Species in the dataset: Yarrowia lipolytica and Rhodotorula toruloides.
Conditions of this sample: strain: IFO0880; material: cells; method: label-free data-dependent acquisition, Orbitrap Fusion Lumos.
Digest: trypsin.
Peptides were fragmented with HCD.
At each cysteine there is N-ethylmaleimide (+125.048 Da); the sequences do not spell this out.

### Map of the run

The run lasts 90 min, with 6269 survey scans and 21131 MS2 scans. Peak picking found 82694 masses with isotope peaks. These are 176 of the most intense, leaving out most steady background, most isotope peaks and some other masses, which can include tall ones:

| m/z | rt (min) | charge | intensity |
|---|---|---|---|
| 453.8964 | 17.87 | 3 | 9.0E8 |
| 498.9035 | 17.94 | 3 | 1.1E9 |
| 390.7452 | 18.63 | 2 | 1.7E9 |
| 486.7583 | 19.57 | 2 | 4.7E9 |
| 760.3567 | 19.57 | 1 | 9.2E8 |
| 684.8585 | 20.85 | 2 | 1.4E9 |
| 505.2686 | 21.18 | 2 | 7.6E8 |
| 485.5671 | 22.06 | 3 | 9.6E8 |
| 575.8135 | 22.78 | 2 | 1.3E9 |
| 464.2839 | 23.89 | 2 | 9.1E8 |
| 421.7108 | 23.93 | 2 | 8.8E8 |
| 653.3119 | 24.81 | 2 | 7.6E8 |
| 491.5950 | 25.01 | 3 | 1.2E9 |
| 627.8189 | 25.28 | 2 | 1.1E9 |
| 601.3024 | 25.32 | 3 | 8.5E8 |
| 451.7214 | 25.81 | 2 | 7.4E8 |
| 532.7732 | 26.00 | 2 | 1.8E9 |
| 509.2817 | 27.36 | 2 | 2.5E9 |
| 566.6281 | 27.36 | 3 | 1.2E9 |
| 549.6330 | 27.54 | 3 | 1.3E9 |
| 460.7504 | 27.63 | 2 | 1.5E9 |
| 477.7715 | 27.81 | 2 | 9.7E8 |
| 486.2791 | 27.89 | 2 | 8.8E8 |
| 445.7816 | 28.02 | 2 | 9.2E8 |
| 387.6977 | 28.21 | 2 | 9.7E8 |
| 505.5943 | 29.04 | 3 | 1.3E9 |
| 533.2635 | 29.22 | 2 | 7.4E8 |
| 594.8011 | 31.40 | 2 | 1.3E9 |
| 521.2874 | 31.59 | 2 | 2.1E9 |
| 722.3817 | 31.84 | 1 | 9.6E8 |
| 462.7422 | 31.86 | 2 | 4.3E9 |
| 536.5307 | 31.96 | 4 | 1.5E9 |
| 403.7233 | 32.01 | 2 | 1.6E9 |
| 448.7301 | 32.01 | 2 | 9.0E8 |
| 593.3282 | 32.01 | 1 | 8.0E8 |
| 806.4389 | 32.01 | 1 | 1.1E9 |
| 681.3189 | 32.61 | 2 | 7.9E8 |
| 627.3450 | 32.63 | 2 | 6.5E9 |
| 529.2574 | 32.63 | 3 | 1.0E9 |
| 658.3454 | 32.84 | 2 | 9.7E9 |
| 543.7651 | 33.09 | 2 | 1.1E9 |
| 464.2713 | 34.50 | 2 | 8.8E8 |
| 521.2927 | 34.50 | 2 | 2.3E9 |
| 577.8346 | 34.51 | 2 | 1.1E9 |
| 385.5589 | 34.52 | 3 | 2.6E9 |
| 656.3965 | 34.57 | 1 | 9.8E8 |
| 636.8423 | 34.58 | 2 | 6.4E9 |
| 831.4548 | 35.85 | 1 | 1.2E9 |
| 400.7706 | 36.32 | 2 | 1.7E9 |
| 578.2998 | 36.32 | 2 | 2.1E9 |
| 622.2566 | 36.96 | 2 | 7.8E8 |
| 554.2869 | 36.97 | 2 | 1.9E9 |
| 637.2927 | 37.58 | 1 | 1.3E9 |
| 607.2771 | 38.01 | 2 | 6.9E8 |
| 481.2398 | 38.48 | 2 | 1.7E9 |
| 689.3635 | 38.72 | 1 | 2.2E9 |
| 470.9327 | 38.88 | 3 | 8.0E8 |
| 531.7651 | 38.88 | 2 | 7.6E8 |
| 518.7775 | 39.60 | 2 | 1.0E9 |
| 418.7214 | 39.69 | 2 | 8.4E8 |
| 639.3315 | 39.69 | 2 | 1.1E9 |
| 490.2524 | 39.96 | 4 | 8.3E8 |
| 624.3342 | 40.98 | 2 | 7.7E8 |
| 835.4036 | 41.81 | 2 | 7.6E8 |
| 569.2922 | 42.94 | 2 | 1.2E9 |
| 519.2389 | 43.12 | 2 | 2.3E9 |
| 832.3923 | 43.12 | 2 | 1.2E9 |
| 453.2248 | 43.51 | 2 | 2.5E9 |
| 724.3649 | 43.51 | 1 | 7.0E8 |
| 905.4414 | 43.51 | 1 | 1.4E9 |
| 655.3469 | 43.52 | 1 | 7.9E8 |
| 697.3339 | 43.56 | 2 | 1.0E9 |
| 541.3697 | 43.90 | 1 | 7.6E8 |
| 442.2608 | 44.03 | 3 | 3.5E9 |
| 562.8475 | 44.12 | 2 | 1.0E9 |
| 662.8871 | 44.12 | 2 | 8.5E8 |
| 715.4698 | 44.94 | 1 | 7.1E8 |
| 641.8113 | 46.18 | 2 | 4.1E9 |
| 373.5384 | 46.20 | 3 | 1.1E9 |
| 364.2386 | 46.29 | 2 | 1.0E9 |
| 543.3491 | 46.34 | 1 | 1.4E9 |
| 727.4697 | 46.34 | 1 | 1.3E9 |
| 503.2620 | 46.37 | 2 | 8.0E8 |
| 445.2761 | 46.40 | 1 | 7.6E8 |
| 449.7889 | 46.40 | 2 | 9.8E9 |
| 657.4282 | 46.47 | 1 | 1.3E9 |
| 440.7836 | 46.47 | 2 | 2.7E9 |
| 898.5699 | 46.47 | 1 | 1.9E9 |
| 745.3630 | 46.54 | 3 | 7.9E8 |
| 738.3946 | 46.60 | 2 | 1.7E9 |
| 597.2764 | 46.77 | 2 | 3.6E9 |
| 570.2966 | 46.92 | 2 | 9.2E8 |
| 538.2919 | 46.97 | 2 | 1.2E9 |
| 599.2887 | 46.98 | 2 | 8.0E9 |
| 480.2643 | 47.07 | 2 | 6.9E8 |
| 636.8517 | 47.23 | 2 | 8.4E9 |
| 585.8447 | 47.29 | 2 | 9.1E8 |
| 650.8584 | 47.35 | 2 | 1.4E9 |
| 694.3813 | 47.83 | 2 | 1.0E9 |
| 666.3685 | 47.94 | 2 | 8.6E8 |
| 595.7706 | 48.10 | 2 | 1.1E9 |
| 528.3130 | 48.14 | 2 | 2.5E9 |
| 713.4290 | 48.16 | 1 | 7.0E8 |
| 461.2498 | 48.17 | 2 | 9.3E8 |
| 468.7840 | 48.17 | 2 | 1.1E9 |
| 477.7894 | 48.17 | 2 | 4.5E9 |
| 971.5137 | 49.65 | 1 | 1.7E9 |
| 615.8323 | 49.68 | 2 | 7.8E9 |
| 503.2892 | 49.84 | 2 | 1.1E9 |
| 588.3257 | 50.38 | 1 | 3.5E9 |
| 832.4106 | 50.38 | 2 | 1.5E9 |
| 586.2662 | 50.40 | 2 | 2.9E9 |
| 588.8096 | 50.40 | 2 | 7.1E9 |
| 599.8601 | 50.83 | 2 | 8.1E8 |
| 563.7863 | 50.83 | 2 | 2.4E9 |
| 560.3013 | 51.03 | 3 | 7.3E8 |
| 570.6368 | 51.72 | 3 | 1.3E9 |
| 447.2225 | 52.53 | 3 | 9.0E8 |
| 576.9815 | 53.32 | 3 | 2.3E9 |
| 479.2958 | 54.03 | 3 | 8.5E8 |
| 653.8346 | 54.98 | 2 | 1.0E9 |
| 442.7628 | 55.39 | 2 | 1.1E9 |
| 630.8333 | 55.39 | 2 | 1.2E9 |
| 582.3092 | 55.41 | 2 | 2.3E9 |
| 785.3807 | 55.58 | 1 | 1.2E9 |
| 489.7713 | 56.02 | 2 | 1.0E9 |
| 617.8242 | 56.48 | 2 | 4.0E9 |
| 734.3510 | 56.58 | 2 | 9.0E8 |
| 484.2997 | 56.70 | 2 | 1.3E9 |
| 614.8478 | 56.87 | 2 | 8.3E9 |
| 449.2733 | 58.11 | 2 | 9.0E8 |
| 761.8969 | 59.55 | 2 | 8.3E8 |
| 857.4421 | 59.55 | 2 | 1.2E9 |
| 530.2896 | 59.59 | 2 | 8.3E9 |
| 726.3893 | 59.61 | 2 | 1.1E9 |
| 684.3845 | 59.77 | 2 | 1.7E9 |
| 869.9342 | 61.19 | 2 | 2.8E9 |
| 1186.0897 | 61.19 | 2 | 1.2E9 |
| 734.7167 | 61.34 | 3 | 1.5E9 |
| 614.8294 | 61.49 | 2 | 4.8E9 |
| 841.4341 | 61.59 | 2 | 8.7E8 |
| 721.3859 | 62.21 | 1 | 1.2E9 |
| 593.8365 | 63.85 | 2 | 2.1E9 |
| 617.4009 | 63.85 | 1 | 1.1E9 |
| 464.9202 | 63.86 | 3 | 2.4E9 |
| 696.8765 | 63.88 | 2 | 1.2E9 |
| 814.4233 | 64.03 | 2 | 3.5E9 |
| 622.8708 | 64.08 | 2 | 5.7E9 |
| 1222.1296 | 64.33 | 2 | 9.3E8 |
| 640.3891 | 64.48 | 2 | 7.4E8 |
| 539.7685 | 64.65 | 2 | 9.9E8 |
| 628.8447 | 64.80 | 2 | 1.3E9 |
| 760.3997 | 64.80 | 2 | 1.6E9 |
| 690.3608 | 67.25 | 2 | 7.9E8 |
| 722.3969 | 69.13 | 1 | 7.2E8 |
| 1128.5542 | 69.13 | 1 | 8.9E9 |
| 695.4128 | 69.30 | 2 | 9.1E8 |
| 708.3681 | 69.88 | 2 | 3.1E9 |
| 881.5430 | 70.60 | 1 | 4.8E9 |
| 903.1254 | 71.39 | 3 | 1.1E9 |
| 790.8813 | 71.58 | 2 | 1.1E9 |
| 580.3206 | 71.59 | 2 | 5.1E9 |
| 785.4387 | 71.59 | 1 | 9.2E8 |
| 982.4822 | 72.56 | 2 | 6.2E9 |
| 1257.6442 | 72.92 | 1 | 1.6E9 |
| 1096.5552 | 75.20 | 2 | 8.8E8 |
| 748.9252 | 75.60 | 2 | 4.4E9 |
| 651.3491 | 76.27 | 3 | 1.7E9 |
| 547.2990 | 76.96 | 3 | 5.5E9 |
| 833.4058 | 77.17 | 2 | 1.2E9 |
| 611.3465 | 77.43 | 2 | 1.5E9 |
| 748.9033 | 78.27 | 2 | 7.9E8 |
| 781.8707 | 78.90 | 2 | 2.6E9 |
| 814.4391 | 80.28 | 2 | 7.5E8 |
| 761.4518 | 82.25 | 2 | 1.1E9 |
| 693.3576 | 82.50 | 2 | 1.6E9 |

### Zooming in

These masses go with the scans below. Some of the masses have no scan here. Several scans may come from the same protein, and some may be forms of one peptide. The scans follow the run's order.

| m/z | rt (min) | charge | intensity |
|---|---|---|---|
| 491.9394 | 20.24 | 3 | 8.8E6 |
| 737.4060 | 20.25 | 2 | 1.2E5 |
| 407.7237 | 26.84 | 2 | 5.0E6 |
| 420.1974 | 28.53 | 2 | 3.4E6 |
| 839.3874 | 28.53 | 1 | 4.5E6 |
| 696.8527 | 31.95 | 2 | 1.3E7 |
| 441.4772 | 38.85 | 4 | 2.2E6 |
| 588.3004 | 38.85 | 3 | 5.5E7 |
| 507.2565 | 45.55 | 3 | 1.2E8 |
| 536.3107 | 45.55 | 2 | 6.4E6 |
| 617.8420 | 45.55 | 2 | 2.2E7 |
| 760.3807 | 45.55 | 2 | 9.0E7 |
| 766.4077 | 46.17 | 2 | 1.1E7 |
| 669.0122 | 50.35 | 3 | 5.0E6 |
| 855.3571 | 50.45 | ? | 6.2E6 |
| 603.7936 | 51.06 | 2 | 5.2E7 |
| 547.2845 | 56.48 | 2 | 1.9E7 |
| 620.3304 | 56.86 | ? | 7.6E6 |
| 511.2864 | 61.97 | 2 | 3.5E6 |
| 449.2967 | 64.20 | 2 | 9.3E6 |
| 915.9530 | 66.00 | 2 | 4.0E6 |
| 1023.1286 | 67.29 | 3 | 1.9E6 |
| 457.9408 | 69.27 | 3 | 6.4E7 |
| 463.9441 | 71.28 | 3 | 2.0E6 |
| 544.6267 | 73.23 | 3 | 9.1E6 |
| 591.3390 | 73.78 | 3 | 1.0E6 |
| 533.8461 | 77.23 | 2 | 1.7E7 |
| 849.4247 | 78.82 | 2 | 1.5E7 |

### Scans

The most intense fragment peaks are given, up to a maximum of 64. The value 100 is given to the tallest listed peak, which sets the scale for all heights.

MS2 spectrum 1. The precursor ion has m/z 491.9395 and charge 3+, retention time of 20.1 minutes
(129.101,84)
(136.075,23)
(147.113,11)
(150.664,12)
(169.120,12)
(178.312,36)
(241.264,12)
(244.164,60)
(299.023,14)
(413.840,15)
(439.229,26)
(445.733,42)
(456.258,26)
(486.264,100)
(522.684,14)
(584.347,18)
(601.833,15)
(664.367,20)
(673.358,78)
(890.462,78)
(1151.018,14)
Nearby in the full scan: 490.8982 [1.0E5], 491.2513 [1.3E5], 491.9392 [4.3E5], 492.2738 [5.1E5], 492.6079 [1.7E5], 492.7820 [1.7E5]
What each peak is: 129.101 y1-H2O | 136.075 imm(Y) | 147.113 y1 | 244.164 y2 | 439.229 b5-NH3 | 445.733 y8^2 | 456.258 b5 | 486.264 precursor-NH3^3 | 584.347 b6 | 664.367 y6 | 673.358 y13^2 | 890.462 y8
Leading candidate: KGGNVKPESVYAPK
Confidence: fairly confident
Source protein: Argininosuccinate synthase (RHTO0S_04e10814g, A0A061AQK2)

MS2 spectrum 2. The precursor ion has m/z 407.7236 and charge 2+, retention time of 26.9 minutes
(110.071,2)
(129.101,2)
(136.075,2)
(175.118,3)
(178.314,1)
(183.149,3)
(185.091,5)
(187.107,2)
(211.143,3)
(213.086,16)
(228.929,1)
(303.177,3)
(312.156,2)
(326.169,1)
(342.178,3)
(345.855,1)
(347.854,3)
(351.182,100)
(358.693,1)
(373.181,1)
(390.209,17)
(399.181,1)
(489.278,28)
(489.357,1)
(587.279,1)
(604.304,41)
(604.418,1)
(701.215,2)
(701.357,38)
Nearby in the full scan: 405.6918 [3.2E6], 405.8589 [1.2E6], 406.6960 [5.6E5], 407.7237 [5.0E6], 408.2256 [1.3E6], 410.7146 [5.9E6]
What each peak is: 175.118 y1 | 183.149 a2 | 185.091 PD-CO internal | 187.107 VS internal | 211.143 b2 | 213.086 PD internal | 303.177 y3 | 312.156 PDV internal | 326.169 b3 | 342.178 y7-H2O^2 | 351.182 y7^2 | 373.181 y4-NH3 | 390.209 y4 | 489.278 y5 | 587.279 y6-NH3 | 604.304 y6 | 701.357 y7
Leading candidate: IPDVSGAR
Confidence: confident
Source protein: mRNA 3'-end-processing protein (Rt10032_c25g6765, A0A511KQU4)

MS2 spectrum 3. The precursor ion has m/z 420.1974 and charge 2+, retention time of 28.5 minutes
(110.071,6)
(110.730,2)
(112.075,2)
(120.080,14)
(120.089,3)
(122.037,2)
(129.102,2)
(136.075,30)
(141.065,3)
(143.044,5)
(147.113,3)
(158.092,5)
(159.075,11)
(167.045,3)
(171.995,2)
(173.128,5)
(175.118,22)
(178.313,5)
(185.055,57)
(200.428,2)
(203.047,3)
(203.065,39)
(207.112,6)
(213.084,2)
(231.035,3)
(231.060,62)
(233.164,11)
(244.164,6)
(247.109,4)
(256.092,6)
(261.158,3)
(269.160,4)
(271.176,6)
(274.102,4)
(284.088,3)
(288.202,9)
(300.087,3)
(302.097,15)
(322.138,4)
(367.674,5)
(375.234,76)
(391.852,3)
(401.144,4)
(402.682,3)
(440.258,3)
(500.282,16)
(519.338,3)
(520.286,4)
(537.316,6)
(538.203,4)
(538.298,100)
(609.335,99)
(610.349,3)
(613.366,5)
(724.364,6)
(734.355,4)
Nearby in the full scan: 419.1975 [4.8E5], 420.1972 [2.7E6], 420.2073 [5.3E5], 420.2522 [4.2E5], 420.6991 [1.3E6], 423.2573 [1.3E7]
What each peak is: 136.075 imm(Y) | 158.092 y1-NH3 | 175.118 y1 | 203.065 a2 | 231.060 b2 | 271.176 y2-NH3 | 274.102 a3 | 284.088 b3-H2O | 288.202 y2 | 302.097 b3 | 322.138 AYS internal | 375.234 y3 | 520.286 y4-H2O | 538.298 y4 | 609.335 y5 | 724.364 y6
Leading candidate: DDAYSLR
Confidence: confident
Source protein: U3 small nucleolar RNA-associated protein 10 (FGENESH: predicted gene_13.77, A0A0K3CT51)

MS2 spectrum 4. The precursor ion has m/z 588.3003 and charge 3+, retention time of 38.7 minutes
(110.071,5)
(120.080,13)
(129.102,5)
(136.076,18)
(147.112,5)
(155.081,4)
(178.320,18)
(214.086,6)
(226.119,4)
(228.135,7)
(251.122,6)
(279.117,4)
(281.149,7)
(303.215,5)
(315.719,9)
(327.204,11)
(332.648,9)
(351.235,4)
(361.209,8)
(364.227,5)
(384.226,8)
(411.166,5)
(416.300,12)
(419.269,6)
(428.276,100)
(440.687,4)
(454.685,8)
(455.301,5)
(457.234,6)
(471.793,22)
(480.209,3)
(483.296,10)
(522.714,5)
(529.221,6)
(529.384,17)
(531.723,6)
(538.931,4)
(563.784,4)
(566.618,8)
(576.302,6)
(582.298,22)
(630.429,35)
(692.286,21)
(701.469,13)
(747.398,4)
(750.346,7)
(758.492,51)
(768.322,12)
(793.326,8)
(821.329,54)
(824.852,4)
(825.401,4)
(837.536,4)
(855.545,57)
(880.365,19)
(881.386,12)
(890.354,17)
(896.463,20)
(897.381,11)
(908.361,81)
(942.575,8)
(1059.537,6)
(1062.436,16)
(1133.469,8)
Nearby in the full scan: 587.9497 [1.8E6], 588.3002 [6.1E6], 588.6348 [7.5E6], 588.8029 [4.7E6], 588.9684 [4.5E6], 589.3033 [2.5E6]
What each peak is: 129.102 y1-H2O | 136.076 imm(Y) | 147.112 y1 | 155.081 PG internal | 226.119 PGA internal | 303.215 y2 | 315.719 y5^2 | 351.235 y6^2 | 411.166 b6^2 | 416.300 y3 | 419.269 y8-H2O^2 | 428.276 y8^2 | 454.685 b7^2 | 471.793 y9^2 | 522.714 b9-H2O^2 | 529.221 b4 | 529.384 y4 | 531.723 b9^2 | 582.298 precursor-H2O^3 | 630.429 y5 | 692.286 b5 | 701.469 y6 | 758.492 y7 | 821.329 b6 | 837.536 y8-H2O | 855.545 y8 | 880.365 a7 | 890.354 b7-H2O | 908.361 b7 | 942.575 y9 | 1062.436 b9 | 1133.469 b10
Leading candidate: SRGCYESPGATILRK
Confidence: confident
Source protein: Argininosuccinate synthase (RHTO0S_04e10814g, A0A061AQK2)

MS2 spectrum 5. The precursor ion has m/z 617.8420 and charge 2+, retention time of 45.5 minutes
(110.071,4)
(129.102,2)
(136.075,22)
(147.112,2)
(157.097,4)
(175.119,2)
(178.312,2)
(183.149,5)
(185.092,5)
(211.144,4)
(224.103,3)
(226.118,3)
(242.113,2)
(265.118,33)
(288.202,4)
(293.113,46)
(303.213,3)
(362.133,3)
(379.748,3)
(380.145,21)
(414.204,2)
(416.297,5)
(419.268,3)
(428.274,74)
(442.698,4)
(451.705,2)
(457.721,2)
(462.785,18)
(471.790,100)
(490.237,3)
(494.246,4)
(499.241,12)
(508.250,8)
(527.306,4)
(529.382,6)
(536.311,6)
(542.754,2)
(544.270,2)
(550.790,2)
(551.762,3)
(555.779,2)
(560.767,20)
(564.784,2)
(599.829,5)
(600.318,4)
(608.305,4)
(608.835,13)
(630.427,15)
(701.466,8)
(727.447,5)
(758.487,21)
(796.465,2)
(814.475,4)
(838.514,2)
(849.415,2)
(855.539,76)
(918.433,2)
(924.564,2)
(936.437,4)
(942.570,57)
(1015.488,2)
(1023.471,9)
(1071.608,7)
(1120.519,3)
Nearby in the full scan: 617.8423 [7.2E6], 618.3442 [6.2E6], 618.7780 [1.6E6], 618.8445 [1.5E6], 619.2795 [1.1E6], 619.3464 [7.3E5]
Against scan 4, this peptide measures about 528.21 Da lighter. The peaks in common include that scan's y4, y5, y6, y7, y8, y8^2, y9 and y9^2. Shifted by that mass: scan 4's b6 to 293.113 (b2 here), b7 to 380.145 (b3 here).
What each peak is: 129.102 y1-H2O | 136.075 imm(Y) | 147.112 y1 | 157.097 SP-CO internal | 185.092 SP internal | 224.103 SPG-H2O internal | 226.118 PGA internal | 242.113 SPG internal | 265.118 a2 | 293.113 b2 | 303.213 y2 | 362.133 b3-H2O | 379.748 y7^2 | 380.145 b3 | 416.297 y3 | 419.268 y8-H2O^2 | 428.274 y8^2 | 462.785 y9-H2O^2 | 471.790 y9^2 | 527.306 y10-H2O^2 | 529.382 y4 | 536.311 y10^2 | 608.835 precursor-H2O^2 | 630.427 y5 | 701.466 y6 | 758.487 y7 | 838.514 y8-NH3 | 855.539 y8 | 924.564 y9-H2O | 942.570 y9 | 1071.608 y10
Leading candidate: YESPGATILRK
Confidence: confident
Source protein: Argininosuccinate synthase (RHTO0S_04e10814g, A0A061AQK2)

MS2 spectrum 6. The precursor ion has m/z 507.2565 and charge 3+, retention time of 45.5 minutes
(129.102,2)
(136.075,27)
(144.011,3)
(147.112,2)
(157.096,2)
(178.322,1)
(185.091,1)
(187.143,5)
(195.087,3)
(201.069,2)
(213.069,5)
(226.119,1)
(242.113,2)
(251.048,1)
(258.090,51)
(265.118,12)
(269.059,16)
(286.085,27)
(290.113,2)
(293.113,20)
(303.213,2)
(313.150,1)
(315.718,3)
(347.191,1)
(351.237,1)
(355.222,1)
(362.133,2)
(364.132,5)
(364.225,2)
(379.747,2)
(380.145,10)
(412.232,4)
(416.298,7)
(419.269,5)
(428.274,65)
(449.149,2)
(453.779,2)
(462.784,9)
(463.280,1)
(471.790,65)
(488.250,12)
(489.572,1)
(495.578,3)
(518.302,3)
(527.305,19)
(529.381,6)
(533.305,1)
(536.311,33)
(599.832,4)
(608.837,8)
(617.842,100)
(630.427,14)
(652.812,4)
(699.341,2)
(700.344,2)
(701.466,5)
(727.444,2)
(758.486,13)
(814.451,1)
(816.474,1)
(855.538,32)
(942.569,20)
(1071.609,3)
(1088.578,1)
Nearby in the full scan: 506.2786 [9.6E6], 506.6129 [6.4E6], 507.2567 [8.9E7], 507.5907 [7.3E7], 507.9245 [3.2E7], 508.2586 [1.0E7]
Compared with scan 4, this peptide measures about 243.13 Da lighter. Recurring here: scan 4's y5^2, y6, y6^2, y7, y8, y8^2, y9 and y9^2. Moved by the same mass: that scan's b4 to 286.085 (b2 here), b5 to 449.149 (b3 here).
What each peak is: 129.102 y1-H2O | 136.075 imm(Y) | 147.112 y1 | 157.096 SP-CO internal | 185.091 SP internal | 226.119 PGA internal | 242.113 SPG internal | 258.090 a2 | 265.118 YE-CO internal | 286.085 b2 | 293.113 YE internal | 303.213 y2 | 313.150 SPGA internal | 315.718 y5^2 | 351.237 y6^2 | 362.133 YES-H2O internal | 379.747 y7^2 | 380.145 YES internal | 412.232 y11^3 | 416.298 y3 | 419.269 y8-H2O^2 | 428.274 y8^2 | 449.149 b3 | 462.784 y9-H2O^2 | 463.280 y9-NH3^2 | 471.790 y9^2 | 488.250 y12^3 | 527.305 y10-H2O^2 | 529.381 y4 | 536.311 y10^2 | 608.837 y11-H2O^2 | 617.842 y11^2 | 630.427 y5 | 701.466 y6 | 758.486 y7 | 855.538 y8 | 942.569 y9 | 1071.609 y10
Leading candidate: GCYESPGATILRK
Confidence: confident
Source protein: Argininosuccinate synthase (RHTO0S_04e10814g, A0A061AQK2)

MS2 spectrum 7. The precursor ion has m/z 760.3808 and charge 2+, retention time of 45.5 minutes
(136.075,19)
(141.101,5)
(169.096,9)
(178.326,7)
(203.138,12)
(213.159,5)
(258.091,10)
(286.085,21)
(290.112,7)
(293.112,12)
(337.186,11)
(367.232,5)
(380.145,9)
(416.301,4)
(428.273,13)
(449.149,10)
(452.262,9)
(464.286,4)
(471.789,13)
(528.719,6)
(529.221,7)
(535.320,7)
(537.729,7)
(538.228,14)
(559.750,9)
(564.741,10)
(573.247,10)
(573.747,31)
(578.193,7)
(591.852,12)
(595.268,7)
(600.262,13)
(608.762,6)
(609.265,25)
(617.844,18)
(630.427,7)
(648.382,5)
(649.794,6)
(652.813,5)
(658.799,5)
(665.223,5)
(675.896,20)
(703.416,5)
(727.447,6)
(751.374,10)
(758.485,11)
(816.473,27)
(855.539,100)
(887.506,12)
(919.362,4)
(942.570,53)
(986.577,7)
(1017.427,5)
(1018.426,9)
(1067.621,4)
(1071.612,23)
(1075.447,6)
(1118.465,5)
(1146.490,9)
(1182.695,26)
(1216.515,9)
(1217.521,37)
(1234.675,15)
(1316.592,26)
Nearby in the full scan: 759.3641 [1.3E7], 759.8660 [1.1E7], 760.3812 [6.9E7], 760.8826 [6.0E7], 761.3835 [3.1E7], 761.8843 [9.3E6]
Same neutral mass as scan 6, at another charge and at about the same time. Shared peaks include scan 6's y5, y7, y8, y8^2, y9, y9^2, y10 and y11^2.
What each peak is: 136.075 imm(Y) | 258.091 a2 | 286.085 b2 | 293.112 YE internal | 380.145 YES internal | 416.301 y3 | 428.273 y8^2 | 449.149 b3 | 471.789 y9^2 | 578.193 b4 | 617.844 y11^2 | 630.427 y5 | 665.223 b5 | 751.374 precursor-H2O^2 | 758.485 y7 | 855.539 y8 | 942.570 y9 | 1071.612 y10 | 1234.675 y11
Leading candidate: GCYESPGATILRK
Confidence: confident
Source protein: Argininosuccinate synthase (RHTO0S_04e10814g, A0A061AQK2)

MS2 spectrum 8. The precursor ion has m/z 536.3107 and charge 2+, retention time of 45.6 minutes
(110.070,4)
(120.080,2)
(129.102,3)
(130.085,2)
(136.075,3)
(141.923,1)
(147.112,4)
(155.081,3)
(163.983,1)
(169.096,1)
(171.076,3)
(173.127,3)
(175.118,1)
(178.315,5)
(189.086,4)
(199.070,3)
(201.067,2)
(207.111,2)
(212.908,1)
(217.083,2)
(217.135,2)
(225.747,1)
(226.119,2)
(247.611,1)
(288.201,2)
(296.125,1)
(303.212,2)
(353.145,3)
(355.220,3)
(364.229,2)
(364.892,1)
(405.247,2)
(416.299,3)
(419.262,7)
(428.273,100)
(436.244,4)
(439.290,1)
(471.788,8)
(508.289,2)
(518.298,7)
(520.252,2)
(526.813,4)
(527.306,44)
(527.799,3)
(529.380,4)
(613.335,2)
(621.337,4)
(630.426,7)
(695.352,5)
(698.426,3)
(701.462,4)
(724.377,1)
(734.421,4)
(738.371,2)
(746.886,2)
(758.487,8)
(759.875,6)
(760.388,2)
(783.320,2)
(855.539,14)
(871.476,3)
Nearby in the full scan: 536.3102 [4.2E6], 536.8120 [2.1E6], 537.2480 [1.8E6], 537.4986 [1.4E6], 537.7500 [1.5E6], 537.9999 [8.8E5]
Against scan 5, the neutral mass is about 163.06 Da lighter. The two peak together, so the shorter may have broken off the longer in the ion source. Shared peaks include scan 5's y3, y4, y5, y6, y7, y8, y8^2 and y9^2. Moved by the same mass: that scan's b3 to 217.083 (b2 here).
What each peak is: 129.102 y1-H2O | 130.085 y1-NH3 | 147.112 y1 | 155.081 PG internal | 189.086 a2 | 199.070 b2-H2O | 217.083 b2 | 226.119 PGA internal | 296.125 b3-H2O | 303.212 y2 | 353.145 b4-H2O | 416.299 y3 | 419.262 y8-H2O^2 | 428.273 y8^2 | 471.788 y9^2 | 527.306 precursor-H2O^2 | 527.799 precursor-NH3^2 | 529.380 y4 | 630.426 y5 | 701.462 y6 | 758.487 y7 | 855.539 y8
Leading candidate: ESPGATILRK
Confidence: confident
Source protein: Argininosuccinate synthase (RHTO0S_04e10814g, A0A061AQK2)

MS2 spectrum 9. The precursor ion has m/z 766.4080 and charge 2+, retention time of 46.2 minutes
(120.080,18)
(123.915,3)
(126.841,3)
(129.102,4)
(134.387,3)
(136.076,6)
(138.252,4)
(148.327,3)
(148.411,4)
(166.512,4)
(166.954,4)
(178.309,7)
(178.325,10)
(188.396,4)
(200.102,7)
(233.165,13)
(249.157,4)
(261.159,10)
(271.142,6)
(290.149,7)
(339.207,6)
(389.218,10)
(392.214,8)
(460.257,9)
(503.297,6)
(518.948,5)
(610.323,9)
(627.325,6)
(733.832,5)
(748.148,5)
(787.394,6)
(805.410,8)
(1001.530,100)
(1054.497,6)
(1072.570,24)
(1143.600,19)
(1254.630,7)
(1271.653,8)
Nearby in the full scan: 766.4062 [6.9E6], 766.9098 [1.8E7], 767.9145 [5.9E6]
What each peak is: 120.080 imm(F) | 129.102 y1-H2O | 200.102 QA internal | 233.165 a2 | 261.159 b2 | 271.142 QAA internal | 389.218 b3 | 392.214 y4 | 460.257 b4 | 610.323 PVEGQV internal | 627.325 y13-H2O^2 | 787.394 y8-H2O | 805.410 y8 | 1001.530 y10 | 1072.570 y11 | 1143.600 y12 | 1254.630 y13-NH3 | 1271.653 y13
Leading candidate: FLQAAPVEGQVSTGK
Confidence: fairly confident
Source protein: U3 small nucleolar RNA-associated protein 10 (FGENESH: predicted gene_13.77, A0A0K3CT51)

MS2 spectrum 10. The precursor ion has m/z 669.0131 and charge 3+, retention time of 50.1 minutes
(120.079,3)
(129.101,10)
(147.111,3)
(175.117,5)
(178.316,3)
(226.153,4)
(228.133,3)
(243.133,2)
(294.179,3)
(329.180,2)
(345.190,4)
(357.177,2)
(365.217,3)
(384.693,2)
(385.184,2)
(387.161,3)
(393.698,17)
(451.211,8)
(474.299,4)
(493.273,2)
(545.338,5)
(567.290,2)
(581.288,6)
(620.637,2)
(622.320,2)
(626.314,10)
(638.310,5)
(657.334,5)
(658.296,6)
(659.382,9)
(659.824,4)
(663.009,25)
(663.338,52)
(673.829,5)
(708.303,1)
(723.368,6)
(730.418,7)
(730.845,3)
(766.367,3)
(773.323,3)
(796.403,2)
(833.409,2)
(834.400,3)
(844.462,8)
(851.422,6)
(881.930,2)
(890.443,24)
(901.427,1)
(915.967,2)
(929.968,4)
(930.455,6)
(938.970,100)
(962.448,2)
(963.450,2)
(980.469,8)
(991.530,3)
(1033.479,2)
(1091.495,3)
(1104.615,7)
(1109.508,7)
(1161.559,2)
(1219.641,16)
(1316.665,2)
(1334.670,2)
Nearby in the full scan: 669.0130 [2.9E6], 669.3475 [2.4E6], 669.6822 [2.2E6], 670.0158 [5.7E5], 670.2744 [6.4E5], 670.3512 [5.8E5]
What each peak is: 120.079 imm(F) | 175.117 y1 | 226.153 b2 | 384.693 b7-H2O^2 | 385.184 b7-NH3^2 | 387.161 RDD internal | 393.698 b7^2 | 451.211 b8^2 | 474.299 y4 | 545.338 y5 | 581.288 b10^2 | 626.314 y17^3 | 638.310 b11^2 | 658.296 PGMTRD internal | 659.382 y6 | 663.009 precursor-H2O^3 | 663.338 precursor-NH3^3 | 673.829 b12^2 | 730.418 y7 | 730.845 b13^2 | 766.367 b14^2 | 796.403 y14^2 | 844.462 y8 | 881.930 y16-NH3^2 | 890.443 y16^2 | 901.427 b8 | 915.967 b17^2 | 929.968 y17-H2O^2 | 930.455 y17-NH3^2 | 938.970 y17^2 | 991.530 y9 | 1104.615 y10 | 1161.559 b10 | 1219.641 y11 | 1316.665 y12-H2O | 1334.670 y12
Leading candidate: KPGMTRDDLFNANASIVR
Confidence: confident
Source protein: malate dehydrogenase (FGENESH: predicted gene_15.109, A0A0K3CQJ5)

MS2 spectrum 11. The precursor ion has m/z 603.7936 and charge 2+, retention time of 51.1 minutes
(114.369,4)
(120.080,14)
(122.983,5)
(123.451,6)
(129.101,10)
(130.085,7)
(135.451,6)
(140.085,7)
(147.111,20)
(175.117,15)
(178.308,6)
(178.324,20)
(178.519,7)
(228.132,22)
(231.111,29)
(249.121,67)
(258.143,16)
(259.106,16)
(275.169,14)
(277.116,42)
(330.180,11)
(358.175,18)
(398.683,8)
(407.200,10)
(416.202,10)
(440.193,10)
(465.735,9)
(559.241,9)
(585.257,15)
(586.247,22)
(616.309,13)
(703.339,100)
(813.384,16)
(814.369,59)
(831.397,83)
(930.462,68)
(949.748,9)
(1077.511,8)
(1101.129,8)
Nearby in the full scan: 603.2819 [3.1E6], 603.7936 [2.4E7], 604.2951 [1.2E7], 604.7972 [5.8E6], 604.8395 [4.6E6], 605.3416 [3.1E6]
What each peak is: 120.080 imm(F) | 129.101 y1-H2O | 130.085 y1-NH3 | 147.111 y1 | 228.132 VQ internal | 249.121 a2 | 258.143 y2-NH3 | 259.106 b2-H2O | 275.169 y2 | 277.116 b2 | 358.175 b3-H2O | 407.200 y6-H2O^2 | 416.202 y6^2 | 465.735 y7^2 | 616.309 y4 | 703.339 y5 | 813.384 y6-H2O | 814.369 y6-NH3 | 831.397 y6 | 930.462 y7
Leading candidate: EFVQSCLQK
Confidence: confident
Source protein: Argininosuccinate synthase (RHTO0S_04e10814g, A0A061AQK2)

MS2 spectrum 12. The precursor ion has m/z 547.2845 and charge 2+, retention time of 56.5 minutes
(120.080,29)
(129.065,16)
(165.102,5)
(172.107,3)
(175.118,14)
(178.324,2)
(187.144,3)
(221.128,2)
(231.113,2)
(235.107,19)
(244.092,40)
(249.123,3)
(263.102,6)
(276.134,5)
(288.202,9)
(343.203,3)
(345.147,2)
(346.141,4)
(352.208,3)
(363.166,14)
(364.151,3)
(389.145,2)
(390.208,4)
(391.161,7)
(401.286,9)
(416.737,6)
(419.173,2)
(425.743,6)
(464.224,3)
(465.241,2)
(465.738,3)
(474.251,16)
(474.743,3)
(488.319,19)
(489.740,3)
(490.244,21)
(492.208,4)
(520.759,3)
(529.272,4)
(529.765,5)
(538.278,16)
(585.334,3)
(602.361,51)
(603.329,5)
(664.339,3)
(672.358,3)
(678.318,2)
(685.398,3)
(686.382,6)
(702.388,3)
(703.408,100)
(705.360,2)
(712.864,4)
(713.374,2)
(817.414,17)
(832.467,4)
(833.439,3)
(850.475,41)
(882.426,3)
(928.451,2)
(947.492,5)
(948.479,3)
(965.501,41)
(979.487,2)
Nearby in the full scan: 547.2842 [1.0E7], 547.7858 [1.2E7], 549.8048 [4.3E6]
What each peak is: 120.080 imm(F) | 129.065 b2 | 175.118 y1 | 221.128 FT-CO internal | 231.113 FT-H2O internal | 235.107 DF-CO internal | 244.092 b3 | 249.123 FT internal | 263.102 DF internal | 288.202 y2 | 343.203 y6-H2O^2 | 346.141 DFT-H2O internal | 352.208 y6^2 | 363.166 a4 | 364.151 DFT internal | 391.161 b4 | 401.286 y3 | 416.737 y7-H2O^2 | 425.743 y7^2 | 474.251 y8-H2O^2 | 474.743 y8-NH3^2 | 488.319 y4 | 492.208 b5 | 538.278 precursor-H2O^2 | 585.334 y5-NH3 | 602.361 y5 | 685.398 y6-H2O | 686.382 y6-NH3 | 703.408 y6 | 832.467 y7-H2O | 850.475 y7 | 947.492 y8-H2O | 948.479 y8-NH3 | 965.501 y8
Leading candidate: GADFTNSLLR
Confidence: confident
Source protein: malate dehydrogenase (FGENESH: predicted gene_15.109, A0A0K3CQJ5)

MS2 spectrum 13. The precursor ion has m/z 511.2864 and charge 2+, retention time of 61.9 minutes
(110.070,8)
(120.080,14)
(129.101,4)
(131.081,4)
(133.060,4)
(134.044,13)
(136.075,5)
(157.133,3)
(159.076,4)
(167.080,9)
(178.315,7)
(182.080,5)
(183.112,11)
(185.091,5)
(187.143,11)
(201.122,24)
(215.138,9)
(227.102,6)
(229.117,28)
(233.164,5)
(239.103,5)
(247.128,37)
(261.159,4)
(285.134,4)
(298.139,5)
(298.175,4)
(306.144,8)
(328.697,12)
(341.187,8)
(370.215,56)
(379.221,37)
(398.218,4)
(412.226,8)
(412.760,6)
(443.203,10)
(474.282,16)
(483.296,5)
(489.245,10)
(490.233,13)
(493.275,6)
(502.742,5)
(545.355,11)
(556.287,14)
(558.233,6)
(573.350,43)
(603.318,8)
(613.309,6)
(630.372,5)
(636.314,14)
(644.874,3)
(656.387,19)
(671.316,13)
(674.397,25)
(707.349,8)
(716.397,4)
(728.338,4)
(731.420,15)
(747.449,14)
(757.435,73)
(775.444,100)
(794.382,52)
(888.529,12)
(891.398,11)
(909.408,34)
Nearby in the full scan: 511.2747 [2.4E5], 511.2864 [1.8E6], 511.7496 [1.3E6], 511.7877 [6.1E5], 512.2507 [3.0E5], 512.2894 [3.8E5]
What each peak is: 120.080 imm(F) | 134.044 y1 | 183.112 VT-H2O internal | 187.143 TL-CO internal | 201.122 VT internal | 215.138 TL internal | 229.117 y2-H2O | 233.164 LF-CO internal | 247.128 y2 | 261.159 LF internal | 328.697 b6-H2O^2 | 379.221 b7-H2O^2 | 474.282 b4 | 545.355 a5 | 573.350 b5 | 656.387 b6-H2O | 674.397 b6 | 747.449 a7 | 757.435 b7-H2O | 775.444 b7 | 888.529 b8
Leading candidate: RLFGVTTLD
Confidence: confident
Source protein: malate dehydrogenase (FGENESH: predicted gene_15.109, A0A0K3CQJ5)

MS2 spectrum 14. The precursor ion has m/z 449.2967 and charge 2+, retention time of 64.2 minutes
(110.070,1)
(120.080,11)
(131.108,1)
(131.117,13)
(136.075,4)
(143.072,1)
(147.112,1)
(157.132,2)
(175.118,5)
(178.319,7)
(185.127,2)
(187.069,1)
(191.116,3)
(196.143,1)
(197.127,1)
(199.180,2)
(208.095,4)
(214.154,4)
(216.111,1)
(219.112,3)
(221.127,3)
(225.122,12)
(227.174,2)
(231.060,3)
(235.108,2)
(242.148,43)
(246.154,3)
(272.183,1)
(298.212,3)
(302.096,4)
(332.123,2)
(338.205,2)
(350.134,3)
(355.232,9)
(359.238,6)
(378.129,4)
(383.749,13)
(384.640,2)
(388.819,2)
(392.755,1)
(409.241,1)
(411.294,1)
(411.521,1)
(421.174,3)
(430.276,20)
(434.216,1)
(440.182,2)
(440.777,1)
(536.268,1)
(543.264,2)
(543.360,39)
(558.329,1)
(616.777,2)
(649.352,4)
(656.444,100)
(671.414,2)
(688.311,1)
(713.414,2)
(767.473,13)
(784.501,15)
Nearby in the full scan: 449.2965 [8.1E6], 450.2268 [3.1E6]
What each peak is: 157.132 LA-CO internal | 175.118 y1 | 185.127 LA internal | 199.180 LL-CO internal | 214.154 a2 | 225.122 b2-NH3 | 227.174 LL internal | 242.148 b2 | 246.154 y2 | 272.183 y5^2 | 298.212 LLA internal | 338.205 b3-NH3 | 355.232 b3 | 359.238 y3 | 392.755 y7^2 | 411.294 LLAL internal | 430.276 y4 | 543.360 y5 | 656.444 y6 | 767.473 y7-NH3 | 784.501 y7
Leading candidate: LQLLALAR
Confidence: leaning
Not ruled out: IQILALAR - doubtful
Source protein: Proteophosphoglycan ppg4 (FGENESH: predicted gene_8.38, A0A0K3CI75)

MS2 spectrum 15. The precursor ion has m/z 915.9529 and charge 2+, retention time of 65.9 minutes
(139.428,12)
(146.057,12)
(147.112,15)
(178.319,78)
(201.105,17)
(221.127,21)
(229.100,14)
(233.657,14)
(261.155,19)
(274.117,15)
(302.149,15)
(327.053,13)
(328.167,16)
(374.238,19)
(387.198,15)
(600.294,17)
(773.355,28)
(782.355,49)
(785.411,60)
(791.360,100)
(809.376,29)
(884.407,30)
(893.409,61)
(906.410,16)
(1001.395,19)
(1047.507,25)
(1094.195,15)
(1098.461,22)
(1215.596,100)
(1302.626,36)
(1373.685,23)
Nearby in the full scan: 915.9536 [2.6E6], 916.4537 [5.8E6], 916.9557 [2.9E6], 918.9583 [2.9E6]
What each peak is: 274.117 b2 | 387.198 b3 | 1047.507 y9 | 1215.596 y11 | 1302.626 y12
Leading candidate: SWLAASPAPDSPEAIYR
Confidence: fairly confident
Source protein: U3 small nucleolar RNA-associated protein 10 (FGENESH: predicted gene_13.77, A0A0K3CT51)

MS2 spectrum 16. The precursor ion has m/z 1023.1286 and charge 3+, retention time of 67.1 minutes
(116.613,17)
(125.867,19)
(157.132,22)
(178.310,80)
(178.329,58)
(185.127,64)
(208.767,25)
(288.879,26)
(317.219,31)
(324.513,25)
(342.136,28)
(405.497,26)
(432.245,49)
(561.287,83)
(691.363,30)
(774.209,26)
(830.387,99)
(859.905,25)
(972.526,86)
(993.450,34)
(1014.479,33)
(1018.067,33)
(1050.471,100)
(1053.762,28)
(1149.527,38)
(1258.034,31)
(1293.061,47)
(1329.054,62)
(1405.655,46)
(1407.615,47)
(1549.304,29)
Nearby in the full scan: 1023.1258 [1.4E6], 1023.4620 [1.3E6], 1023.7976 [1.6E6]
What each peak is: 157.132 a2 | 185.127 b2 | 317.219 y3 | 432.245 y4 | 830.387 y8 | 993.450 y9 | 1050.471 y10 | 1149.527 y11 | 1293.061 y23^2 | 1405.655 b14
Leading candidate: LAAGVAADVGHCNTPSTCVGYGPEN[Deamidated]DGLK
Confidence: fairly confident
Source protein: malate dehydrogenase (FGENESH: predicted gene_15.109, A0A0K3CQJ5)

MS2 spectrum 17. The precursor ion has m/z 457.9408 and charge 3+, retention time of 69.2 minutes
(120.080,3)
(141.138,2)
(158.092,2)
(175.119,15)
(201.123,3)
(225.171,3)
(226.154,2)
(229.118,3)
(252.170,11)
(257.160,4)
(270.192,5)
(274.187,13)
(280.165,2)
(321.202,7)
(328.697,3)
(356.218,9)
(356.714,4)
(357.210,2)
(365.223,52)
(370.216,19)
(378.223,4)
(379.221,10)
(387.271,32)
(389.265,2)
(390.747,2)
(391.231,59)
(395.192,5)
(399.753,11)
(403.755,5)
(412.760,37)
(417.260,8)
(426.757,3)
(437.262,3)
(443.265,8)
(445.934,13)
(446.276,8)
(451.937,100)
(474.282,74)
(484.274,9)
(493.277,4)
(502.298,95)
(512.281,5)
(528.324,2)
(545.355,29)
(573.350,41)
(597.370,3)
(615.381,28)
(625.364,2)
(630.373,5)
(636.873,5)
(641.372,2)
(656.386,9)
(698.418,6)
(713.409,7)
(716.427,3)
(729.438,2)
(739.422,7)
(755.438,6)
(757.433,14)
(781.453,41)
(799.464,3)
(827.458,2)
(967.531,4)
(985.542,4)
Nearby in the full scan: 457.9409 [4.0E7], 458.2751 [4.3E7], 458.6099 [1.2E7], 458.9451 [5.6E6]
What each peak is: 120.080 imm(F) | 158.092 y1-NH3 | 175.119 y1 | 201.123 LD-CO internal | 229.118 LD internal | 257.160 y2-NH3 | 270.192 b2 | 274.187 y2 | 328.697 b6^2 | 370.216 b7-H2O^2 | 379.221 b7^2 | 387.271 y3 | 389.265 a3 | 391.231 y7-H2O^2 | 417.260 b3 | 426.757 b8-H2O^2 | 451.937 precursor-H2O^3 | 474.282 b4 | 484.274 b9-H2O^2 | 493.277 b9^2 | 502.298 y4 | 545.355 a5 | 573.350 b5 | 597.370 y5-H2O | 615.381 y5 | 656.386 b6 | 698.418 y6-H2O | 716.427 y6 | 729.438 a7 | 739.422 b7-H2O | 757.433 b7 | 781.453 y7-H2O | 799.464 y7 | 967.531 b9-H2O | 985.542 b9
Leading candidate: RLFGVT[Dehydrated]TLDIVR
Confidence: fairly confident
Source protein: malate dehydrogenase (FGENESH: predicted gene_15.109, A0A0K3CQJ5)

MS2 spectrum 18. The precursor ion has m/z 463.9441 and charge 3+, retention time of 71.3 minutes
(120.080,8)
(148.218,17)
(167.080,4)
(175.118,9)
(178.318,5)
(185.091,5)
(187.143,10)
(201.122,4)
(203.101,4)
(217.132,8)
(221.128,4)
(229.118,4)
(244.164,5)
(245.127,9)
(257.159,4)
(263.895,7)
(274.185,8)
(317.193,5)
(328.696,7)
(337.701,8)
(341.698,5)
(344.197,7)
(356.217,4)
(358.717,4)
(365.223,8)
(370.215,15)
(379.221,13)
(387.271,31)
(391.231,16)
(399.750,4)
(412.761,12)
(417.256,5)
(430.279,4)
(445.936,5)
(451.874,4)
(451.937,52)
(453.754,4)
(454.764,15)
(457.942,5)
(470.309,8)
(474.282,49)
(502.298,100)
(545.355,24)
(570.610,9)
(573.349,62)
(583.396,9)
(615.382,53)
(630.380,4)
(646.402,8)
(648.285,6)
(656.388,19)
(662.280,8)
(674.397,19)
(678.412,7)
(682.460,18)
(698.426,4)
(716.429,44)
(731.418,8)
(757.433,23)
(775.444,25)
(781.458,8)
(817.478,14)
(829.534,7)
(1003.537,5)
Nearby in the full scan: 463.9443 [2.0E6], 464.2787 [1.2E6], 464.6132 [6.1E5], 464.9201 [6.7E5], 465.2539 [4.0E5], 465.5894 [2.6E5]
Compared with scan 17, this peptide measures about 18.01 Da heavier. Shared peaks include that scan's b4, b5, y1, y2, y3, y4, y5 and y6. Moved by the same mass, divided by the ion's charge: scan 17's b6 to 674.397, b6^2 to 337.701, b7 to 775.444, y7 to 817.478.
What each peak is: 120.080 imm(F) | 175.118 y1 | 185.091 TT-H2O internal | 201.122 VT internal | 203.101 TT internal | 229.118 LD internal | 257.159 y2-NH3 | 274.185 y2 | 328.696 b6-H2O^2 | 337.701 b6^2 | 358.717 y6^2 | 379.221 b7-H2O^2 | 387.271 y3 | 417.256 b3 | 457.942 precursor-H2O^3 | 474.282 b4 | 502.298 y4 | 545.355 a5 | 573.349 b5 | 615.382 y5 | 646.402 a6 | 656.388 b6-H2O | 674.397 b6 | 698.426 y6-H2O | 716.429 y6 | 757.433 b7-H2O | 775.444 b7 | 817.478 y7
Leading candidate: RLFGVTTLDIVR
Confidence: confident
Source protein: malate dehydrogenase (FGENESH: predicted gene_15.109, A0A0K3CQJ5)

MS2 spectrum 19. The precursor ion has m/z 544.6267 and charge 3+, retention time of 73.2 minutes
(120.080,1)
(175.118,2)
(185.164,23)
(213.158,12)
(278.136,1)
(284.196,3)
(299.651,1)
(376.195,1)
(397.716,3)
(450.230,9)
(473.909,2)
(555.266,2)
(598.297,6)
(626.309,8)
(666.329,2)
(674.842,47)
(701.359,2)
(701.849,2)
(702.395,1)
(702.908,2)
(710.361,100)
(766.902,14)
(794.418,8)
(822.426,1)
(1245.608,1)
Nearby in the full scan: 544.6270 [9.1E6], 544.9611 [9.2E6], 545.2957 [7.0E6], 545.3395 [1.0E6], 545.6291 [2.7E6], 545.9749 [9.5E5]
What each peak is: 120.080 imm(F) | 175.118 y1 | 185.164 a2 | 213.158 b2 | 284.196 b3 | 299.651 y4^2 | 397.716 y6^2 | 450.230 y10^3 | 473.909 y11^3 | 555.266 PWRD internal | 598.297 y4 | 626.309 y9^2 | 666.329 y10-NH3^2 | 674.842 y10^2 | 701.359 y11-H2O^2 | 701.849 y11-NH3^2 | 710.361 y11^2 | 766.902 y12^2 | 794.418 y6
Leading candidate: VIAPWRDPVFFER
Confidence: confident
Source protein: Argininosuccinate synthase (RHTO0S_04e10814g, A0A061AQK2)

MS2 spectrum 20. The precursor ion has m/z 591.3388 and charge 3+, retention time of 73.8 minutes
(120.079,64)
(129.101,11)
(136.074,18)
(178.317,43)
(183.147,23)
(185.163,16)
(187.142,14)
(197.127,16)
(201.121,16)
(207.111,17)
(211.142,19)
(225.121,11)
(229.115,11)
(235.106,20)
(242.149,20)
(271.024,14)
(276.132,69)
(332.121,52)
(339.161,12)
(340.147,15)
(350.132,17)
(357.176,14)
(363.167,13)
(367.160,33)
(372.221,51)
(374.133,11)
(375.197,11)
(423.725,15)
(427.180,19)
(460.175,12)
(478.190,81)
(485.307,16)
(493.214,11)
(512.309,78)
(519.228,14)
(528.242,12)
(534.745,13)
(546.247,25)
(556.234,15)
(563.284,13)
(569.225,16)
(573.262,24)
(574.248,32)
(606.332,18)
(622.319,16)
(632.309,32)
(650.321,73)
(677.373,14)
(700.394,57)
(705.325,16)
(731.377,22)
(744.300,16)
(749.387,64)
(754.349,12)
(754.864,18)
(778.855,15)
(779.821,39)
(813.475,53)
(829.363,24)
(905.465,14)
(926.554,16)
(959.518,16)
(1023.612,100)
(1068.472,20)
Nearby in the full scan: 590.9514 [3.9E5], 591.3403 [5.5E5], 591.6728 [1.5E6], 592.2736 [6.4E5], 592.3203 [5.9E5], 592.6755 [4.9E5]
What each peak is: 129.101 y1-H2O | 372.221 y4 | 375.197 b8^2 | 423.725 b9^2 | 485.307 y5 | 512.309 y10^2 | 519.228 b6-H2O | 632.309 b7-H2O | 650.321 b7 | 700.394 y7 | 731.377 b8-H2O | 749.387 b8 | 813.475 y8 | 926.554 y9 | 959.518 b10 | 1023.612 y10
Leading candidate: GHSGPTIVPLLSQLPAGK
Confidence: fairly confident
Source protein: malate dehydrogenase (FGENESH: predicted gene_15.109, A0A0K3CQJ5)

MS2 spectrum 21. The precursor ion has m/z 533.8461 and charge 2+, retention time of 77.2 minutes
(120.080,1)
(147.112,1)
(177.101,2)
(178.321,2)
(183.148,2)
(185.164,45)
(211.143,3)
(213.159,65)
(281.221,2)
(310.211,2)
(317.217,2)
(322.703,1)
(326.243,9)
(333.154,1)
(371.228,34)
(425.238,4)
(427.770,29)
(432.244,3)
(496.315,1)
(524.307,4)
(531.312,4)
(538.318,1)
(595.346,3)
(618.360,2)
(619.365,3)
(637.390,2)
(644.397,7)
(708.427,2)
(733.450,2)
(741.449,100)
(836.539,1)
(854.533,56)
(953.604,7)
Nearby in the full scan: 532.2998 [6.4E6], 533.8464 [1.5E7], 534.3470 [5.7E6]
What each peak is: 147.112 y1 | 183.148 LP-CO internal | 185.164 a2 | 211.143 LP internal | 213.159 b2 | 310.211 VLP internal | 317.217 y3 | 322.703 y6^2 | 326.243 b3 | 371.228 y7^2 | 425.238 PLVD internal | 427.770 y8^2 | 432.244 y4 | 524.307 PLVDV internal | 531.312 y5 | 595.346 PLVDVA internal | 644.397 y6 | 741.449 y7 | 854.533 y8 | 953.604 y9
Leading candidate: IVLPLVDVAK
Confidence: confident
Source protein: U3 small nucleolar RNA-associated protein 10 (FGENESH: predicted gene_13.77, A0A0K3CT51)

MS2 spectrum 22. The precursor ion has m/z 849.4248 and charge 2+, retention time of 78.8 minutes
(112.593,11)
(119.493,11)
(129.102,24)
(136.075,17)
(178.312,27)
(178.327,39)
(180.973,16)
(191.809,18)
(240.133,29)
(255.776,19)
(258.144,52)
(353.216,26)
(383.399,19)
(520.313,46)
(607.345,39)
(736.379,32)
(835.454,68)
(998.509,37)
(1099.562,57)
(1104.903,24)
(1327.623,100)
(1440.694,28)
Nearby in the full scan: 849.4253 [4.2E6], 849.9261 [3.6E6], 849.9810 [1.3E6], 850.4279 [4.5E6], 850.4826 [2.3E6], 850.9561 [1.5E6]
What each peak is: 129.102 a2 | 136.075 imm(Y) | 240.133 b3-H2O | 258.144 b3 | 353.216 b4-H2O | 520.313 y4 | 607.345 y5 | 736.379 y6 | 835.454 y7 | 998.509 y8 | 1099.562 y9 | 1327.623 y10 | 1440.694 y11
Leading candidate: GVTLCTYVESPLYK
Confidence: confident
Source protein: malate dehydrogenase (FGENESH: predicted gene_15.109, A0A0K3CQJ5)

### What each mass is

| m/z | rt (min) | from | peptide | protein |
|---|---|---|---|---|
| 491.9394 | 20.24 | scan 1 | KGGNVKPESVYAPK | Argininosuccinate synthase (A0A061AQK2) |
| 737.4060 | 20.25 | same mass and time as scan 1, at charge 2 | KGGNVKPESVYAPK | Argininosuccinate synthase (A0A061AQK2) |
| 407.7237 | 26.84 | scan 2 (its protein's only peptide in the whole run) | IPDVSGAR | mRNA 3'-end-processing protein (A0A511KQU4) (rests on one peptide) |
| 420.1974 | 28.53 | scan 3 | DDAYSLR | U3 small nucleolar RNA-associated protein 10 (A0A0K3CT51) |
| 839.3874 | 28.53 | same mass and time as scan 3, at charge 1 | DDAYSLR | U3 small nucleolar RNA-associated protein 10 (A0A0K3CT51) |
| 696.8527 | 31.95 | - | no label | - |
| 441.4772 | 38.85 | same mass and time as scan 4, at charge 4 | SRGCYESPGATILRK | Argininosuccinate synthase (A0A061AQK2) |
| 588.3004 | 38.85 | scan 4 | SRGCYESPGATILRK | Argininosuccinate synthase (A0A061AQK2) |
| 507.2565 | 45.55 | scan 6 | GCYESPGATILRK | Argininosuccinate synthase (A0A061AQK2) |
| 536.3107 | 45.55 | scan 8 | ESPGATILRK | Argininosuccinate synthase (A0A061AQK2) |
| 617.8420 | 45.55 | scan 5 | YESPGATILRK | Argininosuccinate synthase (A0A061AQK2) |
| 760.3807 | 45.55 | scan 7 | GCYESPGATILRK | Argininosuccinate synthase (A0A061AQK2) |
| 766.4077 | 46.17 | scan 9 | FLQAAPVEGQVSTGK | U3 small nucleolar RNA-associated protein 10 (A0A0K3CT51) |
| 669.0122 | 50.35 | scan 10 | KPGMTRDDLFNANASIVR | malate dehydrogenase (A0A0K3CQJ5) |
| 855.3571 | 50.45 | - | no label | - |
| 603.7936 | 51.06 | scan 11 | EFVQSCLQK | Argininosuccinate synthase (A0A061AQK2) |
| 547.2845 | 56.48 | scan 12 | GADFTNSLLR | malate dehydrogenase (A0A0K3CQJ5) |
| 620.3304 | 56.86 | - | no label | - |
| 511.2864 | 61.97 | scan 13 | RLFGVTTLD | malate dehydrogenase (A0A0K3CQJ5) |
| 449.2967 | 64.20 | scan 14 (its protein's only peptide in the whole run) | LQLLALAR (I or L uncertain) | Proteophosphoglycan ppg4 (A0A0K3CI75) (rests on one peptide) |
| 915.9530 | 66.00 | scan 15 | SWLAASPAPDSPEAIYR | U3 small nucleolar RNA-associated protein 10 (A0A0K3CT51) |
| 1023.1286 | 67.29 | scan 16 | LAAGVAADVGHCNTPSTCVGYGPEN[Deamidated]DGLK | malate dehydrogenase (A0A0K3CQJ5) |
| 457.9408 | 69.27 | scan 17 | RLFGVT[Dehydrated]TLDIVR | malate dehydrogenase (A0A0K3CQJ5) |
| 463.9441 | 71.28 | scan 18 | RLFGVTTLDIVR | malate dehydrogenase (A0A0K3CQJ5) |
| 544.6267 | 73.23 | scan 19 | VIAPWRDPVFFER | Argininosuccinate synthase (A0A061AQK2) |
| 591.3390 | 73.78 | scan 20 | GHSGPTIVPLLSQLPAGK | malate dehydrogenase (A0A0K3CQJ5) |
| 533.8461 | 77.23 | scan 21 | IVLPLVDVAK | U3 small nucleolar RNA-associated protein 10 (A0A0K3CT51) |
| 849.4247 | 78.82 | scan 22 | GVTLCTYVESPLYK | malate dehydrogenase (A0A0K3CQJ5) |

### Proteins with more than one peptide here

- Scans 1, 4, 5, 6, 7, 8, 11 and 19: 7 peptides of Argininosuccinate synthase (RHTO0S_04e10814g, A0A061AQK2). These scans cover residues 147-159, 293-307, 348-356 and 426-439 of its 442 residues.
- Scans 3, 9, 15 and 21: 4 peptides of U3 small nucleolar RNA-associated protein 10 (FGENESH: predicted gene_13.77, A0A0K3CT51). These scans cover residues 798-814, 1351-1357, 1479-1493 and 1664-1673 of its 2114 residues.
- Scans 10, 12, 13, 16, 17, 18, 20 and 22: 7 peptides of malate dehydrogenase (FGENESH: predicted gene_15.109, A0A0K3CQJ5). These scans cover residues 2144-2172, 2190-2207, 2250-2261, 2284-2301, 2343-2352 and 2359-2372 of its 2428 residues.